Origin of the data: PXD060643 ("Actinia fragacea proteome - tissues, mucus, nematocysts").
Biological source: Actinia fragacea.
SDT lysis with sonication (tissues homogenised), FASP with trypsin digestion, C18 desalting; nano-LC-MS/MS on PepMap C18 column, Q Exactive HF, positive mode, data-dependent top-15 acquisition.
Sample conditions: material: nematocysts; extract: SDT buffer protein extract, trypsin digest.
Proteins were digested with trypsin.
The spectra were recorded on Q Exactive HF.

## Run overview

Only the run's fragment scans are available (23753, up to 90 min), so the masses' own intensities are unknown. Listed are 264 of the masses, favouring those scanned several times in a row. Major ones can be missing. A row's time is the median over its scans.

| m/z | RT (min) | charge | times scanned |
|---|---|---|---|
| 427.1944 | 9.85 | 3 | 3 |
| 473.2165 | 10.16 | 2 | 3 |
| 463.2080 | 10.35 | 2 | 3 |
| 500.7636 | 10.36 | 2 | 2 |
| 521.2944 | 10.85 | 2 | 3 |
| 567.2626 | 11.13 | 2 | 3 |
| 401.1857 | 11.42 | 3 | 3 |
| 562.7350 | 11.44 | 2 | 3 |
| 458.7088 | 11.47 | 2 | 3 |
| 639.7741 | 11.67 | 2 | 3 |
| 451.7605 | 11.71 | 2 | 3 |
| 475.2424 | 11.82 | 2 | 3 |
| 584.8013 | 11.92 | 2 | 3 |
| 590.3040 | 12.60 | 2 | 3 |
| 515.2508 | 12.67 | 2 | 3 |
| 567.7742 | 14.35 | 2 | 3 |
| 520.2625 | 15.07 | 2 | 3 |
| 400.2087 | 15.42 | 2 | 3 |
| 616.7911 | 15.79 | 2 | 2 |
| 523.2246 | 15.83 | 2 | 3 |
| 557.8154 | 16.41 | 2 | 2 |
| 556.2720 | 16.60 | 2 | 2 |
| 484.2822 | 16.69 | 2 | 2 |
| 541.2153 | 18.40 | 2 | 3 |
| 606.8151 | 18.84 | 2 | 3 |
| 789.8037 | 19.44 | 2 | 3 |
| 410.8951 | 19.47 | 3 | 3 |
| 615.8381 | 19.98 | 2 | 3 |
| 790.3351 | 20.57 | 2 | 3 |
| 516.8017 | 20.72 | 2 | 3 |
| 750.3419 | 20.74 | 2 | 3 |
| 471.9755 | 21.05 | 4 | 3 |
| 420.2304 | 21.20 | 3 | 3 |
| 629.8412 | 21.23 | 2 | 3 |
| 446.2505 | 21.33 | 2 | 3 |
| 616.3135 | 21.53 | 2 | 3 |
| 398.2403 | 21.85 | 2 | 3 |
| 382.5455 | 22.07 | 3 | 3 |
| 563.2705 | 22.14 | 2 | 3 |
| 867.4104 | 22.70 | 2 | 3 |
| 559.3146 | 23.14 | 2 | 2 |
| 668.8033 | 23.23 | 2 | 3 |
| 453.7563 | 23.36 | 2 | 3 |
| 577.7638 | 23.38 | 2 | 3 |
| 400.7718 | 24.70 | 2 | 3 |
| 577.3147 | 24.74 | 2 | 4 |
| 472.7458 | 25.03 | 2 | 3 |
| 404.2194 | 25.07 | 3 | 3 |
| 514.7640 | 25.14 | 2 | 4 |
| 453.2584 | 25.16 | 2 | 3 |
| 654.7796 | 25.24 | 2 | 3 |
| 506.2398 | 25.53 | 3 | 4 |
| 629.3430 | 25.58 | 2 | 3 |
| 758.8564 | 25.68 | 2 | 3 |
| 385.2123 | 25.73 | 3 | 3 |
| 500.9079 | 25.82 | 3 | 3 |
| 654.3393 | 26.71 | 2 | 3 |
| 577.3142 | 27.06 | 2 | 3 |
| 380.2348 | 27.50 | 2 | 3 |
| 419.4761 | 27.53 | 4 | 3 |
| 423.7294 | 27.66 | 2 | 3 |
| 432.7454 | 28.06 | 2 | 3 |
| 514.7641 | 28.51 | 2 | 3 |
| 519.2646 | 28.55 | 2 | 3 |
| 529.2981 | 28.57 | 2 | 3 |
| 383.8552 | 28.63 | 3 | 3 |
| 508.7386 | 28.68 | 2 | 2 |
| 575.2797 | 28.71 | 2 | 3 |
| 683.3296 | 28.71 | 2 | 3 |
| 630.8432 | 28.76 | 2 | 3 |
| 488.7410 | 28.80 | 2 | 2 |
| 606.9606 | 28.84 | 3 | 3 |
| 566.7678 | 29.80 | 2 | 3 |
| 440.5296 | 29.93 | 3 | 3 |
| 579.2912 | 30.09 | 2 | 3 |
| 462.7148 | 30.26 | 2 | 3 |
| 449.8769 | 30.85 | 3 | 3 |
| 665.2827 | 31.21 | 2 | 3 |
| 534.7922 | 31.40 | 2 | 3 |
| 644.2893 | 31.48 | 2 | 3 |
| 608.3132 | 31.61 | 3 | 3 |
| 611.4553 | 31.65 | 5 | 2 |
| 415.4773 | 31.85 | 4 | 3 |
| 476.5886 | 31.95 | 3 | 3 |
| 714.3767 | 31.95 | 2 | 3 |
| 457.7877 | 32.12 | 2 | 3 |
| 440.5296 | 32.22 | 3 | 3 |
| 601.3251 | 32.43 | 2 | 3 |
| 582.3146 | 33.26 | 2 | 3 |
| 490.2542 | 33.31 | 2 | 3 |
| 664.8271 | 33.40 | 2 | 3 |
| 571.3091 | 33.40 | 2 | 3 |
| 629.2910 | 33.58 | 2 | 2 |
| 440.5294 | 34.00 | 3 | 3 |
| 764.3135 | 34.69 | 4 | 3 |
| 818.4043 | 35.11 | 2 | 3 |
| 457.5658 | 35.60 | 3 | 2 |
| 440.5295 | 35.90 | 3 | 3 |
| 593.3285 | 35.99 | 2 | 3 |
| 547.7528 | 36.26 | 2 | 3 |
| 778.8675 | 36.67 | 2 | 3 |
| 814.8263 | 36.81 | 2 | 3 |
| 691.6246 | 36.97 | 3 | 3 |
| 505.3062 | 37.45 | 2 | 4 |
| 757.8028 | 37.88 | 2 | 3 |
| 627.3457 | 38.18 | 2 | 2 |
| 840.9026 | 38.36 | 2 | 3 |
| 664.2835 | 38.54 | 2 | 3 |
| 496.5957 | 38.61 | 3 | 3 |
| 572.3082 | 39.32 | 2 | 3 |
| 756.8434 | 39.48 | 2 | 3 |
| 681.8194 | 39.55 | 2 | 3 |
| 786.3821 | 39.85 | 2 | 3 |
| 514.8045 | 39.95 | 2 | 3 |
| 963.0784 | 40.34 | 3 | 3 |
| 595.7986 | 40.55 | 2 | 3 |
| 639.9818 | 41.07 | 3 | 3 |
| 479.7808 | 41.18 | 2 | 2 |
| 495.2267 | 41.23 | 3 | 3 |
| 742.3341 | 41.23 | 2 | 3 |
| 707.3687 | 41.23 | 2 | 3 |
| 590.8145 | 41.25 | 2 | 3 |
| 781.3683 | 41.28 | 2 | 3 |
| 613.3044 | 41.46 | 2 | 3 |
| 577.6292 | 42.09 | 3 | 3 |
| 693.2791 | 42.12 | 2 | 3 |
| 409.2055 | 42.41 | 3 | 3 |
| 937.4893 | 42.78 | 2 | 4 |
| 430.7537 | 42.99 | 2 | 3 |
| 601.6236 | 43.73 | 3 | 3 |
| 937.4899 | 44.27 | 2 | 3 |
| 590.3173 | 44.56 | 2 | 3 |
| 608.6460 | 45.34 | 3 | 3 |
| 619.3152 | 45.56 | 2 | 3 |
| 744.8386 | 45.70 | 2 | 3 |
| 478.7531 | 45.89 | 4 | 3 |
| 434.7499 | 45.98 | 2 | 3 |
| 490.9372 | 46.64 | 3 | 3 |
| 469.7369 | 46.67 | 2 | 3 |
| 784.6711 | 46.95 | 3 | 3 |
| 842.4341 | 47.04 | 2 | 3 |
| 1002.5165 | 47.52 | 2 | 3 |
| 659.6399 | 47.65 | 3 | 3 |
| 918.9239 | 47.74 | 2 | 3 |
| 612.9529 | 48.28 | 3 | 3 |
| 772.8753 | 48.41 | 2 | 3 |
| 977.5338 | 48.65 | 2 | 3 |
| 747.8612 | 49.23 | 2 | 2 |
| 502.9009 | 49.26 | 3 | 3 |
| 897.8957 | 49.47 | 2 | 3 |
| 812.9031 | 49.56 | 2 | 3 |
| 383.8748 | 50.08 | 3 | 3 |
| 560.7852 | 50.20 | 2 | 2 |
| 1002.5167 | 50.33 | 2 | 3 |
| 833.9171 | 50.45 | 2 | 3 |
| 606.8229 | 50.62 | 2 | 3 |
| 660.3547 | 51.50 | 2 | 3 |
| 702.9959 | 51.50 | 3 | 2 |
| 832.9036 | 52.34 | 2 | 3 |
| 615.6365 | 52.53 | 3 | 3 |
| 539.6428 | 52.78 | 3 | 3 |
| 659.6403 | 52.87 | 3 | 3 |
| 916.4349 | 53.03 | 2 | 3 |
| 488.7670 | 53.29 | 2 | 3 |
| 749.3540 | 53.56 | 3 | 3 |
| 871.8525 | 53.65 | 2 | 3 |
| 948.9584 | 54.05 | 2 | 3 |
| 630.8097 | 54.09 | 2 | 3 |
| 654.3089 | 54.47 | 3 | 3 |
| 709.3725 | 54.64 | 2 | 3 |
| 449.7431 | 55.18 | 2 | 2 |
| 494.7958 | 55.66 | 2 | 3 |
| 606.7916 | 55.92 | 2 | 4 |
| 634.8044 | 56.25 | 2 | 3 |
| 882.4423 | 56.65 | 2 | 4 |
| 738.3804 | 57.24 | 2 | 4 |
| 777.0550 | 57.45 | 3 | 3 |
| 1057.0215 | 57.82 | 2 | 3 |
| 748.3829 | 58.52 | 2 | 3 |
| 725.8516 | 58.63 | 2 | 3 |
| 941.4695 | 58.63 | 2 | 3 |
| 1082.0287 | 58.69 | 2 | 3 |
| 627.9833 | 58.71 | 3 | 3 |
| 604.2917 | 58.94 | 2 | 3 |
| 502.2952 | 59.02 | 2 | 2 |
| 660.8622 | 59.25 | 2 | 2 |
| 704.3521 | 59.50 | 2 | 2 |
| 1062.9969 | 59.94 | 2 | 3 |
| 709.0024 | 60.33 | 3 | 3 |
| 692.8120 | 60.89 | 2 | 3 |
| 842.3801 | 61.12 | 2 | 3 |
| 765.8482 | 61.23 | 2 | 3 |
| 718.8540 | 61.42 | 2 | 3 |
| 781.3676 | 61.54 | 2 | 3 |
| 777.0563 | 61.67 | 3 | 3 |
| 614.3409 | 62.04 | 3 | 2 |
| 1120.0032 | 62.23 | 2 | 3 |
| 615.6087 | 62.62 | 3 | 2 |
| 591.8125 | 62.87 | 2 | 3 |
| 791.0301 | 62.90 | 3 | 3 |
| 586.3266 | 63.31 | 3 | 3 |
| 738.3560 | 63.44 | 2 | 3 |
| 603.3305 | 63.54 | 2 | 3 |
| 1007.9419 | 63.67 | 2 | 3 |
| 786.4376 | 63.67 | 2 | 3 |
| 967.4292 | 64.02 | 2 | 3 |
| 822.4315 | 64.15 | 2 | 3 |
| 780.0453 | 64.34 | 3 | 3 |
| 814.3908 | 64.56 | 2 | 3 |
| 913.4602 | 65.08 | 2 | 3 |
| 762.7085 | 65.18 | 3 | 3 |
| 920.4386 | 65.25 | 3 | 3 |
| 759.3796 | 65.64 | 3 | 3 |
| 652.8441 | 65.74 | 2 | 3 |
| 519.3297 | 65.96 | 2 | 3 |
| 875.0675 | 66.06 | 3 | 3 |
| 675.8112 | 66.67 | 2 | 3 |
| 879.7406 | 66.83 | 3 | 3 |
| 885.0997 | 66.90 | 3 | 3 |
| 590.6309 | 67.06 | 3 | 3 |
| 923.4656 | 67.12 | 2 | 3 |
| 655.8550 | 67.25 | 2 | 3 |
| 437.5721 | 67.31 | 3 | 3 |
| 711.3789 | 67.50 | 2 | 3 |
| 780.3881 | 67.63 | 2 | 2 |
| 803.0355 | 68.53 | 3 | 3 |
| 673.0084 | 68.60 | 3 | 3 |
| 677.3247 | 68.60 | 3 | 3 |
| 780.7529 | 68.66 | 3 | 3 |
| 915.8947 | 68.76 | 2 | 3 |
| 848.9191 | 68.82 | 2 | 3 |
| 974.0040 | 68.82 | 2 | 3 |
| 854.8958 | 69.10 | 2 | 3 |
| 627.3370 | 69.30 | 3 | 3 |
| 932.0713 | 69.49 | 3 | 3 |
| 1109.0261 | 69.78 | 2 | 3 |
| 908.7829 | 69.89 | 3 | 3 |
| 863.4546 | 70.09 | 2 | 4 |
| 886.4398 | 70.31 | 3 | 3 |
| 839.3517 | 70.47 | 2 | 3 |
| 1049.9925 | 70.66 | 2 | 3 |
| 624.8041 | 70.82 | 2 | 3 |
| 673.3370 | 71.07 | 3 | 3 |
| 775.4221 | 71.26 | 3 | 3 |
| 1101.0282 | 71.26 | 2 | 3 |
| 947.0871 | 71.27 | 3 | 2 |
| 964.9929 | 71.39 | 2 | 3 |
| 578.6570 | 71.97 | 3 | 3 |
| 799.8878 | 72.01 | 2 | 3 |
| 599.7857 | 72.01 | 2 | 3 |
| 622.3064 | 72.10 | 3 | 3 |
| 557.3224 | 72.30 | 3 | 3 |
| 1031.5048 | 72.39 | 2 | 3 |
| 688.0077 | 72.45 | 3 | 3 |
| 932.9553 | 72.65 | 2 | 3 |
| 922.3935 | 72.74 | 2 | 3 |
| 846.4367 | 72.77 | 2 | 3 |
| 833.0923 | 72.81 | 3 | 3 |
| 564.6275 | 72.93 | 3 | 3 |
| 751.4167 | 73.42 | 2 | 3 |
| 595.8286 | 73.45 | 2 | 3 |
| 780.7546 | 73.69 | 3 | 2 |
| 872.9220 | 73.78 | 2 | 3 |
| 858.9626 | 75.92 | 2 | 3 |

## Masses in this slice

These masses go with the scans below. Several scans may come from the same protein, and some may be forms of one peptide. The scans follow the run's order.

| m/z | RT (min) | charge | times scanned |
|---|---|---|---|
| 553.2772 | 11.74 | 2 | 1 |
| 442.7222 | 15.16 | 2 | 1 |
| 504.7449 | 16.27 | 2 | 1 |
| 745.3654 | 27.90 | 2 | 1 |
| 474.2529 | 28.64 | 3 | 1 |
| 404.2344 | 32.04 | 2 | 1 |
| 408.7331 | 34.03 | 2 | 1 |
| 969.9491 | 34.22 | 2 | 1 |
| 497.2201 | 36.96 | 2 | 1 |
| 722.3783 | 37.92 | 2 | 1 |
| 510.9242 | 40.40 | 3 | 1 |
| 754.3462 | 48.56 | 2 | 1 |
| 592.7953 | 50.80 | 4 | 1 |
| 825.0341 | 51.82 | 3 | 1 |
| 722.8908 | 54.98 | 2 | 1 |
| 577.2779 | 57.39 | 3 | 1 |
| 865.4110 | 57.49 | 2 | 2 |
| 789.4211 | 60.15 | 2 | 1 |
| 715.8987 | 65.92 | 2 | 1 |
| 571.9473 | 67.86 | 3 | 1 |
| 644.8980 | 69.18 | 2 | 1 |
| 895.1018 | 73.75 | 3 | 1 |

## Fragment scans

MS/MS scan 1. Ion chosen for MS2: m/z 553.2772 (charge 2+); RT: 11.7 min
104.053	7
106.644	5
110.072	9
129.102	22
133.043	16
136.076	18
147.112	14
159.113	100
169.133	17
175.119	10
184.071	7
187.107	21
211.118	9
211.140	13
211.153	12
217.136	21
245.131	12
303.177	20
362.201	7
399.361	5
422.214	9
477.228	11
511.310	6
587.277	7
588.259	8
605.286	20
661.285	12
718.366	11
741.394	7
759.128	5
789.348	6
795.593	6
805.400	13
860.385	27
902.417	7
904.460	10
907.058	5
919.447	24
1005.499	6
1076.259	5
Proposed sequence: SVNSIQDQSK (high)
Fragment ions:
129.102 → y1-H2O
147.112 → y1
159.113 → a2
187.107 → b2
362.201 → y3
477.228 → y4
587.277 → y5-H2O
588.259 → y5-NH3
605.286 → y5
718.366 → y6
805.400 → y7
902.417 → y8-NH3
919.447 → y8

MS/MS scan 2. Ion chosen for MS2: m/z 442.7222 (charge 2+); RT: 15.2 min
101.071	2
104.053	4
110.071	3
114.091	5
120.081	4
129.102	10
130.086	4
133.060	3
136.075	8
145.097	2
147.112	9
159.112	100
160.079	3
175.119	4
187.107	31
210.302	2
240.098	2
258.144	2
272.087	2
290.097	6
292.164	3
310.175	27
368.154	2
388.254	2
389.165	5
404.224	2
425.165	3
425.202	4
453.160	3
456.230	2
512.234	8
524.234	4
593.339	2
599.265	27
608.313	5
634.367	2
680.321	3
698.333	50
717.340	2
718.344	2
Proposed sequence: SVVSSDYK (high)
Fragment ions:
129.102 → y1-H2O
130.086 → y1-NH3
136.075 → imm(Y)
147.112 → y1
159.112 → a2
187.107 → b2
272.087 → internal SSD-H2O
290.097 → internal SSD
292.164 → y2-H2O
310.175 → y2
389.165 → internal VSSD
425.202 → y3
453.160 → internal SSDY
512.234 → y4
599.265 → y5
680.321 → y6-H2O
698.333 → y6

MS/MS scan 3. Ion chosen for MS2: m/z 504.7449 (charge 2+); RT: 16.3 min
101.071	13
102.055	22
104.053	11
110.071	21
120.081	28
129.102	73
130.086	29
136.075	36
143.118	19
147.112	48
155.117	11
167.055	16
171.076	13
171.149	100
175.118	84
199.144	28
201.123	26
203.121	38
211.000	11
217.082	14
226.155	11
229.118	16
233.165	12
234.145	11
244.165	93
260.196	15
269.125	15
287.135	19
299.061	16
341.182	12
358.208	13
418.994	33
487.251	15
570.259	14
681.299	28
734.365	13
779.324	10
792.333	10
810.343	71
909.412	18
Proposed sequence: VVEC[+57.0215]YNPK (high)
Fragment ions:
102.055 → imm(E)
129.102 → y1-H2O
130.086 → y1-NH3
136.075 → imm(Y)
147.112 → y1
171.149 → a2
199.144 → b2
201.123 → internal VE-CO
226.155 → y2-H2O
229.118 → internal VE
244.165 → y2
341.182 → y3-NH3
358.208 → y3
681.299 → y5
792.333 → y6-H2O
810.343 → y6
909.412 → y7

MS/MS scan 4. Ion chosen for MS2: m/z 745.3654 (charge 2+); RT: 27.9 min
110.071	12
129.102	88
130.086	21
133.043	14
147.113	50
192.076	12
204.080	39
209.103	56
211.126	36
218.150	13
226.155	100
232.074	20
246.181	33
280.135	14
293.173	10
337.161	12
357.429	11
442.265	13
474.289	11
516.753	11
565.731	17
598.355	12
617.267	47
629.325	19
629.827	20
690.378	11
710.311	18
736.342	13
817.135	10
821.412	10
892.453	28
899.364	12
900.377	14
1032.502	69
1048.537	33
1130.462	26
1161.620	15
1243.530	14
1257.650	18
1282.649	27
Proposed sequence: C[+57.0215]APKPC[+57.0215]SVDDIVK as its M+1 isotope (high)
Fragment ions:
129.102 → y1-H2O
130.086 → y1-NH3
133.043 → a1
147.113 → y1
204.080 → a2
232.074 → b2
246.181 → y2
474.289 → y4
516.753 → y9++
565.731 → b10++
629.325 → y11++
629.827 → y11++ isotope
736.342 → parent-NH3++
1032.502 → y9
1130.462 → b10
1243.530 → b11
1257.650 → y11

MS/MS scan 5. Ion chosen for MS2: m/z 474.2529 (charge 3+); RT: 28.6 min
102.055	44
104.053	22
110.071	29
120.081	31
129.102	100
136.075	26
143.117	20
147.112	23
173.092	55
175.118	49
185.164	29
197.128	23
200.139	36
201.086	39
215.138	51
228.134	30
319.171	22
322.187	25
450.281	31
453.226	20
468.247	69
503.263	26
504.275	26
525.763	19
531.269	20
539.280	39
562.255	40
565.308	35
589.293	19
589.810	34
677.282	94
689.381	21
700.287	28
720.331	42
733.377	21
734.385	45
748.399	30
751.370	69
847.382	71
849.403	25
Proposed sequence: EIKDALGEDKFR (high)
Fragment ions:
102.055 → a1
120.081 → imm(F)
175.118 → y1
215.138 → a2
322.187 → y2
450.281 → y3
468.247 → y8++
525.763 → y9++
539.280 → b5-H2O
565.308 → y4
589.810 → y10++
751.370 → y6

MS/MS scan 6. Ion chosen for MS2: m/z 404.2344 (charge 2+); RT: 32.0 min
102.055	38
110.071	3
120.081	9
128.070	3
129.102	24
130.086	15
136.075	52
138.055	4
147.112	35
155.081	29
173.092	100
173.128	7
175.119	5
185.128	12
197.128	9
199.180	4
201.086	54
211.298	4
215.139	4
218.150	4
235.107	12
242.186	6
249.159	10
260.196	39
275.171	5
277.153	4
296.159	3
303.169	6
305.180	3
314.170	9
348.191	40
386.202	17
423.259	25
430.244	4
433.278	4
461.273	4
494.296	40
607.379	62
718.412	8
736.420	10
Proposed sequence: AELLYAK (fairly high)
Fragment ions:
102.055 → imm(E)
129.102 → y1-H2O
130.086 → y1-NH3
136.075 → imm(Y)
147.112 → y1
173.092 → a2
201.086 → b2
218.150 → y2
235.107 → internal YA
249.159 → internal LY-CO
277.153 → internal LY
296.159 → b3-H2O
314.170 → b3
348.191 → internal LYA
461.273 → internal LLYA
494.296 → y4
607.379 → y5
718.412 → y6-H2O
736.420 → y6

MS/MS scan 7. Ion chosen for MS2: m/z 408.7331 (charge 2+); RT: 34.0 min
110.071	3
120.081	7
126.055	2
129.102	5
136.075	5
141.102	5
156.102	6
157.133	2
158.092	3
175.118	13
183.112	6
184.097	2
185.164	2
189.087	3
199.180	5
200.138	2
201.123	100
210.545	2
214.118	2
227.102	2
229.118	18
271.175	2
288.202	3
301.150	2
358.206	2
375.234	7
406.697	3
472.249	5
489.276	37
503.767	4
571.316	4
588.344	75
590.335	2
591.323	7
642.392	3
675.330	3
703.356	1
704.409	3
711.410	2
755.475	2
Proposed sequence: DIVNSLR (high)
Fragment ions:
158.092 → y1-NH3
175.118 → y1
201.123 → a2
214.118 → internal VN
229.118 → b2
271.175 → y2-NH3
288.202 → y2
301.150 → internal VNS
358.206 → y3-NH3
375.234 → y3
472.249 → y4-NH3
489.276 → y4
571.316 → y5-NH3
588.344 → y5

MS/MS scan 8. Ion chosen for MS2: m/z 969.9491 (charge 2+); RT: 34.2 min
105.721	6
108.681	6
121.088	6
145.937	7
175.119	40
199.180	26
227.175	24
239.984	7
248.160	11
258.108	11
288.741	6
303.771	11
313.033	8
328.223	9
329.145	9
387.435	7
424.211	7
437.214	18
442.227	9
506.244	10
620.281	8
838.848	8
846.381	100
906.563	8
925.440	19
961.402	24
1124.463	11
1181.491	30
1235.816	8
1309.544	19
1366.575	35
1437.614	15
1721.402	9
Proposed sequence: LLTSSAGGAGYDPENEETK (high)
Fragment ions:
199.180 → a2
227.175 → b2
248.160 → y2
328.223 → b3
506.244 → y4
620.281 → y5
846.381 → y7
961.402 → y8
1124.463 → y9
1181.491 → y10
1309.544 → y12
1366.575 → y13
1437.614 → y14

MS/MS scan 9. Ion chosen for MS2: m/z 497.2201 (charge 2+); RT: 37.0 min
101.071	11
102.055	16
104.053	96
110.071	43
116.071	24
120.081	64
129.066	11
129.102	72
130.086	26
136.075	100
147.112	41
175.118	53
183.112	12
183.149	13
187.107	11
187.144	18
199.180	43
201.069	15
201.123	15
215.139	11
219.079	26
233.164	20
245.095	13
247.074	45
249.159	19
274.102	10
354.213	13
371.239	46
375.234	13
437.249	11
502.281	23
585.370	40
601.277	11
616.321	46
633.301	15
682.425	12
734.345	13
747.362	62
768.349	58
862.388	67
Proposed sequence: MDMNMPVR (high)
Fragment ions:
104.053 → imm(M)
175.118 → y1
219.079 → a2
247.074 → b2
354.213 → y3-NH3
371.239 → y3
502.281 → y4
616.321 → y5
747.362 → y6
862.388 → y7

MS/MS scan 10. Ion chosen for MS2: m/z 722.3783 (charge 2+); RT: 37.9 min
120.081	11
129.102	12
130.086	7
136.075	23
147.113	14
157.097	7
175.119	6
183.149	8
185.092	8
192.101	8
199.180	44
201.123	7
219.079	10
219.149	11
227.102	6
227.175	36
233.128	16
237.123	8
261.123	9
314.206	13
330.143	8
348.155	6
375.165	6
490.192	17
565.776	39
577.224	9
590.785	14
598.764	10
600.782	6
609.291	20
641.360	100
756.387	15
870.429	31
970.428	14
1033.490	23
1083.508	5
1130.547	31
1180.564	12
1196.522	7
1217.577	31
Proposed sequence: ILSPYNDPGSGPVK (high)
Fragment ions:
129.102 → y1-H2O
130.086 → y1-NH3
136.075 → imm(Y)
147.113 → y1
157.097 → internal SP-CO
185.092 → internal SP
199.180 → a2
201.123 → internal LS
227.175 → b2
233.128 → internal PY-CO
261.123 → internal PY
314.206 → b3
330.143 → internal SPY-H2O
348.155 → internal SPY
375.165 → internal PYN
490.192 → internal PYND
565.776 → y11++
600.782 → y12-NH3++
609.291 → y12++
641.360 → y7
756.387 → y8
870.429 → y9
1033.490 → y10
1083.508 → b11-H2O
1130.547 → y11
1180.564 → b12-H2O
1217.577 → y12

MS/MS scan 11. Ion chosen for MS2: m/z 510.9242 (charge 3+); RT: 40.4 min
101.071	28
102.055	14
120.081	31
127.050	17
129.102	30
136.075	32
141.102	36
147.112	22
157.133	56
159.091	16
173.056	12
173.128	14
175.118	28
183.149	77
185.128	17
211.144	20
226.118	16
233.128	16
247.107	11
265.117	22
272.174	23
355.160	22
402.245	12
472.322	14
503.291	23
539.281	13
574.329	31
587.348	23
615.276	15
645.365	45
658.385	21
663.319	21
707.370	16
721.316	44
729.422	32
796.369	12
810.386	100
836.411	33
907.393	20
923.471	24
Proposed sequence: GDPYPQEVAATVQR (fairly high)
Fragment ions:
101.071 → imm(Q)
102.055 → imm(E)
136.075 → imm(Y)
173.056 → b2
175.118 → y1
402.245 → y3
503.291 → y4
574.329 → y5
645.365 → y6

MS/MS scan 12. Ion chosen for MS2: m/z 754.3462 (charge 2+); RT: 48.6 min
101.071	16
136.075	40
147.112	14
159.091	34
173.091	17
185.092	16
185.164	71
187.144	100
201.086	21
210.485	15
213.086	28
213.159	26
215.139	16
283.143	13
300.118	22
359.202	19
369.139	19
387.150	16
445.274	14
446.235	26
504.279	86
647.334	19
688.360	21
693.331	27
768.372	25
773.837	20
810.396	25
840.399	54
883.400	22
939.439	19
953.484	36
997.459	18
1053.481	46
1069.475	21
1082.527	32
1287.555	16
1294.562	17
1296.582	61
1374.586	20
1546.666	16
Proposed sequence: AEYFSAGYDPPYK (fairly high)
Fragment ions:
136.075 → imm(Y)
147.112 → y1
173.091 → a2
201.086 → b2
504.279 → y4
997.459 → y9
Apparently also in the isolation window: LANQELFTTAGGMR, charge 2, m/z 754.88; its peaks: y7 693.331, y8 840.399, y9 953.484, y10 1082.527

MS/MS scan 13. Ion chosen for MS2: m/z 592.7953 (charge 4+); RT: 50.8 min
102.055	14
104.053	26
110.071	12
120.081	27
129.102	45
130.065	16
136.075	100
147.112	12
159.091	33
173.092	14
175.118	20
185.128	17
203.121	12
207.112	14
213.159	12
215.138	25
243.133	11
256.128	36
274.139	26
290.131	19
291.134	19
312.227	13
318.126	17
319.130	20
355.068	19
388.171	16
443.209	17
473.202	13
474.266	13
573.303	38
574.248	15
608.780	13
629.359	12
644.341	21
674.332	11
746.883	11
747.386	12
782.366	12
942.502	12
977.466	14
Proposed sequence: YAKPLTEDTIEQMEKDGIER as its M+2 isotope (fairly high)
Fragment ions:
102.055 → imm(E)
104.053 → imm(M)
136.075 → imm(Y)
175.118 → y1
207.112 → a2
474.266 → y4
608.780 → y10-H2O++
674.332 → y11++
782.366 → y13++
977.466 → y8

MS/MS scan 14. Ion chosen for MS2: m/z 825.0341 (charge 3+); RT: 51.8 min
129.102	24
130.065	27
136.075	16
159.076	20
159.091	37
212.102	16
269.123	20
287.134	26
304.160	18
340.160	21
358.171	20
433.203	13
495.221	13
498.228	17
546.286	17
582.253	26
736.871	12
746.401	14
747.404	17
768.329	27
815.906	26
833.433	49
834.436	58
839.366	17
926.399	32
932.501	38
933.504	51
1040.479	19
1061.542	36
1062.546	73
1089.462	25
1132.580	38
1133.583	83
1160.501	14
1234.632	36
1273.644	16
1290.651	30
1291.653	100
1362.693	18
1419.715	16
Proposed sequence: SAAKPC[+57.0215]PVDGGWSAYSAWSTC[+57.0215]SK (fairly high)
Fragment ions:
129.102 → y1-H2O
136.075 → imm(Y)
159.076 → b2
159.091 → imm(W)
212.102 → b3-H2O
495.221 → y4
582.253 → y5
768.329 → y6
839.366 → y7
926.399 → y8
1040.479 → b11
1089.462 → y9
1160.501 → y10

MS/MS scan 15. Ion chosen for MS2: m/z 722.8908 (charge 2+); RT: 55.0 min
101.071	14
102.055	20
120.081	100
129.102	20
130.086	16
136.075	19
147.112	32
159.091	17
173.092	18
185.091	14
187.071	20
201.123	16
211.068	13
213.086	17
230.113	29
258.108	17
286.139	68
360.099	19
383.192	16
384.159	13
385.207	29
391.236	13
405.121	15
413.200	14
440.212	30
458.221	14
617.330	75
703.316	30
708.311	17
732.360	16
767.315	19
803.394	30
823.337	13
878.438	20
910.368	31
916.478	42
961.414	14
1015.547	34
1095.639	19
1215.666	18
Proposed sequence: QTSIVIADPEMIK (high)
Fragment ions:
101.071 → a1
102.055 → imm(E)
129.102 → y1-H2O
130.086 → y1-NH3
147.112 → y1
213.086 → b2-NH3
230.113 → b2
391.236 → y3
413.200 → b4-NH3
617.330 → y5
732.360 → y6
803.394 → y7
916.478 → y8
1015.547 → y9
1215.666 → y11

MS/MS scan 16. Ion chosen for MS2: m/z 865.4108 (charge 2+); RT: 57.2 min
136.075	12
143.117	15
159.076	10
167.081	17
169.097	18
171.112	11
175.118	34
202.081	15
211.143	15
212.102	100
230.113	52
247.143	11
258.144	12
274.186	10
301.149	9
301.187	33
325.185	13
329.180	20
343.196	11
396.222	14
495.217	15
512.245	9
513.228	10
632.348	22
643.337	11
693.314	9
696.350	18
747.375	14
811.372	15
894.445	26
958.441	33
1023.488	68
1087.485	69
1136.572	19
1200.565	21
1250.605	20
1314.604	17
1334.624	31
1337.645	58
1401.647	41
Proposed sequence: ASAVSNIEFDQM[+15.9949]FVR (high)
Fragment ions:
143.117 → internal AV-CO
159.076 → b2
171.112 → internal AV
175.118 → y1
202.081 → internal SN
212.102 → b3-H2O
230.113 → b3
247.143 → internal FV
258.144 → internal SAV
274.186 → y2
301.149 → internal VSN
301.187 → a4
329.180 → b4
512.245 → b6-H2O
513.228 → b6-NH3
632.348 → y5-CH4SO
643.337 → b7
696.350 → y5
747.375 → y6-CH4SO
811.372 → y6
894.445 → y7-CH4SO
958.441 → y7
1023.488 → y8-CH4SO
1087.485 → y8
1136.572 → y9-CH4SO
1200.565 → y9
1250.605 → y10-CH4SO
1314.604 → y10
1337.645 → y11-CH4SO
1401.647 → y11

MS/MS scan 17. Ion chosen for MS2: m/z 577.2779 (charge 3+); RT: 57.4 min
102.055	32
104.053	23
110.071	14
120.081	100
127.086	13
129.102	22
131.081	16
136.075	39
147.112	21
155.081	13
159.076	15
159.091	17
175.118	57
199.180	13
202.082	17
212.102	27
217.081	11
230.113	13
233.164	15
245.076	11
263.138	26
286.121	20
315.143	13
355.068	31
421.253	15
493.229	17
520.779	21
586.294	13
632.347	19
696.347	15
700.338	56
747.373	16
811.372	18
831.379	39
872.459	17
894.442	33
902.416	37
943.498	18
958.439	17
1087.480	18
Same neutral mass as scan 16, at another charge and at about the same time. Recurring here: scan 16's b2, b3, y1, y5, y6, y7 and y8.
Proposed sequence: ASAVSNIEFDQM[+15.9949]FVR (high)
Fragment ions:
102.055 → imm(E)
104.053 → imm(M)
120.081 → imm(F)
131.081 → a2
159.076 → b2
175.118 → y1
212.102 → b3-H2O
230.113 → b3
421.253 → y3
632.347 → y5-CH4SO
696.347 → y5
747.373 → y6-CH4SO
811.372 → y6
894.442 → y7-CH4SO
902.416 → b9-NH3
958.439 → y7
1087.480 → y8

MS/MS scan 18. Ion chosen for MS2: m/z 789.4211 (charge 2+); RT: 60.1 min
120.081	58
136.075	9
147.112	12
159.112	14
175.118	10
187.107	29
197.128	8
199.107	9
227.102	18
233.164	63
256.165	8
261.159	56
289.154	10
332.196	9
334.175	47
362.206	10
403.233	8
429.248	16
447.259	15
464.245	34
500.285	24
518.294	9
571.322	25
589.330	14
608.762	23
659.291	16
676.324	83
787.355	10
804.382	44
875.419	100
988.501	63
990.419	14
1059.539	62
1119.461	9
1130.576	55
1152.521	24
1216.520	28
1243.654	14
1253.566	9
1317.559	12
Proposed sequence: SVFLAALAQPDSTTR as its M+1 isotope (high)
Fragment ions:
120.081 → imm(F)
159.112 → a2
175.118 → y1
187.107 → b2
233.164 → internal FL-CO
256.165 → internal LAA
261.159 → internal FL
332.196 → internal FLA
334.175 → b3
403.233 → internal FLAA
429.248 → b4-H2O
447.259 → b4
464.245 → y4
500.285 → b5-H2O
518.294 → b5
571.322 → b6-H2O
589.330 → b6
659.291 → y6-NH3
676.324 → y6
787.355 → y7-NH3
804.382 → y7
875.419 → y8
988.501 → y9
1059.539 → y10
1130.576 → y11
1243.654 → y12

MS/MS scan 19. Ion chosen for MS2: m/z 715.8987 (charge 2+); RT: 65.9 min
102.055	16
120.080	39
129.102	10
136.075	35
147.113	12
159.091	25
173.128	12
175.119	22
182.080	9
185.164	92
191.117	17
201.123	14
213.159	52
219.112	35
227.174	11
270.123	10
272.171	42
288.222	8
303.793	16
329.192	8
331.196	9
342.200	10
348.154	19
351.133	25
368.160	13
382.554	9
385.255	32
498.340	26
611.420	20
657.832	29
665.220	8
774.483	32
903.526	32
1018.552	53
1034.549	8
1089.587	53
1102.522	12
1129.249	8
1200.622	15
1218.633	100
Proposed sequence: IVEADEYLLLPR (high)
Fragment ions:
102.055 → imm(E)
136.075 → imm(Y)
175.119 → y1
185.164 → a2
213.159 → b2
227.174 → internal LL
272.171 → y2
342.200 → b3
385.255 → y3
498.340 → y4
611.420 → y5
774.483 → y6
903.526 → y7
1018.552 → y8
1089.587 → y9
1200.622 → y10-H2O
1218.633 → y10

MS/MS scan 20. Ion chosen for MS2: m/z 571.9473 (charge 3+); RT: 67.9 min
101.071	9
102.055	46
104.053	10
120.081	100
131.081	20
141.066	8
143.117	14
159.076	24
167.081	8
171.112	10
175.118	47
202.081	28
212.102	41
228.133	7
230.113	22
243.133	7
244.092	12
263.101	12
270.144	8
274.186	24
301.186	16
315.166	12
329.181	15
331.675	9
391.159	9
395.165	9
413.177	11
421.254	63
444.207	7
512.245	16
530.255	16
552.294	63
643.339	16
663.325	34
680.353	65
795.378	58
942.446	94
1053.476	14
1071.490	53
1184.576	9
Against scan 16, the neutral mass is about 15.99 Da lighter. Recurring here: scan 16's b2, b3, b4, b7, y1 and y2. Moved by the same mass: that scan's y5 to 680.353, y6 to 795.378, y7 to 942.446, y8 to 1071.490, y9 to 1184.576.
Proposed sequence: ASAVSNIEFDQMFVR (high)
Fragment ions:
101.071 → imm(Q)
102.055 → imm(E)
104.053 → imm(M)
120.081 → imm(F)
131.081 → a2
141.066 → b2-H2O
143.117 → internal AV-CO
159.076 → b2
171.112 → internal AV
175.118 → y1
202.081 → internal SN
212.102 → b3-H2O
228.133 → internal NI
230.113 → b3
243.133 → internal IE
244.092 → internal DQ
263.101 → internal FD
274.186 → y2
301.186 → a4
315.166 → internal SNI
329.181 → b4
391.159 → internal FDQ
421.254 → y3
444.207 → internal SNIE
512.245 → b6-H2O
530.255 → b6
552.294 → y4
643.339 → b7
663.325 → y5-NH3
680.353 → y5
795.378 → y6
942.446 → y7
1053.476 → y8-H2O
1071.490 → y8
1184.576 → y9

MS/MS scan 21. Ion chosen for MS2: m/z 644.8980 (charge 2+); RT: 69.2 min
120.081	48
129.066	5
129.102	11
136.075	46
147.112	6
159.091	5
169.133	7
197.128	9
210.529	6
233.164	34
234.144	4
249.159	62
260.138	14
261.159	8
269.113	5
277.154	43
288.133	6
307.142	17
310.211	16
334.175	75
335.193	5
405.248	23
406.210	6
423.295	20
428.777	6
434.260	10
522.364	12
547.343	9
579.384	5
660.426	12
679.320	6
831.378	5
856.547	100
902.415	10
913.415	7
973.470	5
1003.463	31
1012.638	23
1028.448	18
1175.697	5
Proposed sequence: LYGVPVLLVTSK (high)
Fragment ions:
129.102 → y1-H2O
136.075 → imm(Y)
147.112 → y1
169.133 → internal VP-CO
197.128 → internal VP
234.144 → y2
249.159 → a2
277.154 → b2
310.211 → internal PVL
334.175 → b3
335.193 → y3
423.295 → internal PVLL
428.777 → y8++
434.260 → y4
522.364 → internal PVLLV
547.343 → y5
660.426 → y6
856.547 → y8
1012.638 → y10
1175.697 → y11

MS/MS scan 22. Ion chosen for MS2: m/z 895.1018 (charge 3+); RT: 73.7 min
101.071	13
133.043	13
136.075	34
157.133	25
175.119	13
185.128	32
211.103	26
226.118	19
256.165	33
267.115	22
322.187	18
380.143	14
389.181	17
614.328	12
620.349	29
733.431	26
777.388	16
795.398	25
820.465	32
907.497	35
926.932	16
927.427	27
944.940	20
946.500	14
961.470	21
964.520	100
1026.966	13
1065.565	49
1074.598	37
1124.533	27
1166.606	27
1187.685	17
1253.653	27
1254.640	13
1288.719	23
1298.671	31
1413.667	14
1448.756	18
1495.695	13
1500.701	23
Proposed sequence: AIAFTQYPQYSC[+57.0215]STTGSSINAIFR (high)
Fragment ions:
101.071 → imm(Q)
133.043 → imm(C(cam))
136.075 → imm(Y)
157.133 → a2
175.119 → y1
185.128 → b2
226.118 → internal PQ
256.165 → b3
322.187 → y2
389.181 → internal QYP
614.328 → b6-H2O
620.349 → y5
733.431 → y6
777.388 → b7-H2O
795.398 → b7
820.465 → y7
907.497 → y8
944.940 → y17++
946.500 → y9-H2O
964.520 → y9
1065.565 → y10
1166.606 → y11
1253.653 → y12
1413.667 → y13
1500.701 → y14

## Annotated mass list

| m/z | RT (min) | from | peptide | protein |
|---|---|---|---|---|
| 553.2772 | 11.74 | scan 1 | SVNSIQDQSK | F-actin-capping protein subunit beta (A0A6P8IPY4) |
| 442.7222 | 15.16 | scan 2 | SVVSSDYK | Uncharacterized protein LOC116296163 isoform X1 (A0A6P8I4Z4) |
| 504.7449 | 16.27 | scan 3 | VVEC[+57.0215]YNPK | Kelch-like protein 12 (A0A6P8IXQ6) |
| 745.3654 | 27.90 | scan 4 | C[+57.0215]APKPC[+57.0215]SVDDIVK as its M+1 isotope | Uncharacterized protein LOC116296163 isoform X1 (A0A6P8I4Z4) |
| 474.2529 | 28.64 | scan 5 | EIKDALGEDKFR | Uncharacterized protein LOC116296163 isoform X1 (A0A6P8I4Z4) |
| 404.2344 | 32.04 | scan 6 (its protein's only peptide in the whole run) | AELLYAK | Uncharacterized protein LOC116301020 (A0A6P8IGL3) (rests on one peptide) |
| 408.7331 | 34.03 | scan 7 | DIVNSLR | F-actin-capping protein subunit beta (A0A6P8IPY4) |
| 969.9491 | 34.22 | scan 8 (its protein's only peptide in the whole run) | LLTSSAGGAGYDPENEETK | BTB/POZ domain-containing protein KCTD8-like (A0A6P8HWL6) (rests on one peptide) |
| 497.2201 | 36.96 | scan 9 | MDMNMPVR | Heme-binding protein 1 (A0A6P8HXH4) |
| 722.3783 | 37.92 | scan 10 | ILSPYNDPGSGPVK | Uncharacterized protein LOC116296163 isoform X1 (A0A6P8I4Z4) |
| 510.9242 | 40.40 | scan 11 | GDPYPQEVAATVQR | Ferrochelatase (A0A6P8IUY9) |
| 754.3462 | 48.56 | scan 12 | AEYFSAGYDPPYK | Heme-binding protein 1 (A0A6P8HXH4) |
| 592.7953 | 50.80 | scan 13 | YAKPLTEDTIEQMEKDGIER as its M+2 isotope | Ferrochelatase (A0A6P8IUY9) |
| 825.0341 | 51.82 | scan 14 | SAAKPC[+57.0215]PVDGGWSAYSAWSTC[+57.0215]SK | Uncharacterized protein LOC116296163 isoform X1 (A0A6P8I4Z4) |
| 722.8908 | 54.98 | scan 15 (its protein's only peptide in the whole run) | QTSIVIADPEMIK | Cytochrome P450 3A29-like (A0A6P8I119) (rests on one peptide) |
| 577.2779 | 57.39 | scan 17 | ASAVSNIEFDQM[+15.9949]FVR | Uncharacterized protein LOC116296163 isoform X1 (A0A6P8I4Z4) |
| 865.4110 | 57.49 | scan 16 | ASAVSNIEFDQM[+15.9949]FVR | Uncharacterized protein LOC116296163 isoform X1 (A0A6P8I4Z4) |
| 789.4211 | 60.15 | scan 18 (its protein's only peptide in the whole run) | SVFLAALAQPDSTTR as its M+1 isotope | ADP-ribosylation factor-like protein 3 (A0A6P8IR22) (rests on one peptide) |
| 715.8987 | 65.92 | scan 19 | IVEADEYLLLPR | Kelch-like protein 12 (A0A6P8IXQ6) |
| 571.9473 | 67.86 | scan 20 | ASAVSNIEFDQMFVR | Uncharacterized protein LOC116296163 isoform X1 (A0A6P8I4Z4) |
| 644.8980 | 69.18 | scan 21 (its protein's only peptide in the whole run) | LYGVPVLLVTSK | ADP-ribosylation factor-like protein 3 (A0A6P8IR22) (rests on one peptide) |
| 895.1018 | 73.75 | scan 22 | AIAFTQYPQYSC[+57.0215]STTGSSINAIFR | Ferrochelatase (A0A6P8IUY9) |

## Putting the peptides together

- Scans 1 and 7: 2 peptides of F-actin-capping protein subunit beta (LOC116303685, A0A6P8IPY4, Actinia tenebrosa). These scans cover residues 250-266 of its 283 residues.
- Scans 2, 4, 5, 10, 14, 16, 17 and 20: 6 peptides of Uncharacterized protein LOC116296163 isoform X1 (LOC116296163, A0A6P8I4Z4, Actinia tenebrosa). These scans cover residues 45-52, 163-185, 283-295, 380-391, 438-451 and 682-696 of its 894 residues.
- Scans 3 and 19: 2 peptides of Kelch-like protein 12 (LOC116306067, A0A6P8IXQ6, Actinia tenebrosa). These scans cover residues 170-181 and 406-413 of its 614 residues.
- Scans 9 and 12: 2 peptides of Heme-binding protein 1 (LOC116293997, A0A6P8HXH4, Actinia tenebrosa). These scans cover residues 82-89 and 174-186 of its 223 residues.
- Scans 11, 13 and 22: 3 peptides of Ferrochelatase (LOC116304400, A0A6P8IUY9, Actinia tenebrosa). These scans cover residues 149-192 and 257-270 of its 410 residues.
- Scans 18 and 21: 2 peptides of ADP-ribosylation factor-like protein 3 (LOC116303450, A0A6P8IR22, Actinia tenebrosa). These scans cover residues 73-87 and 161-172 of its 229 residues.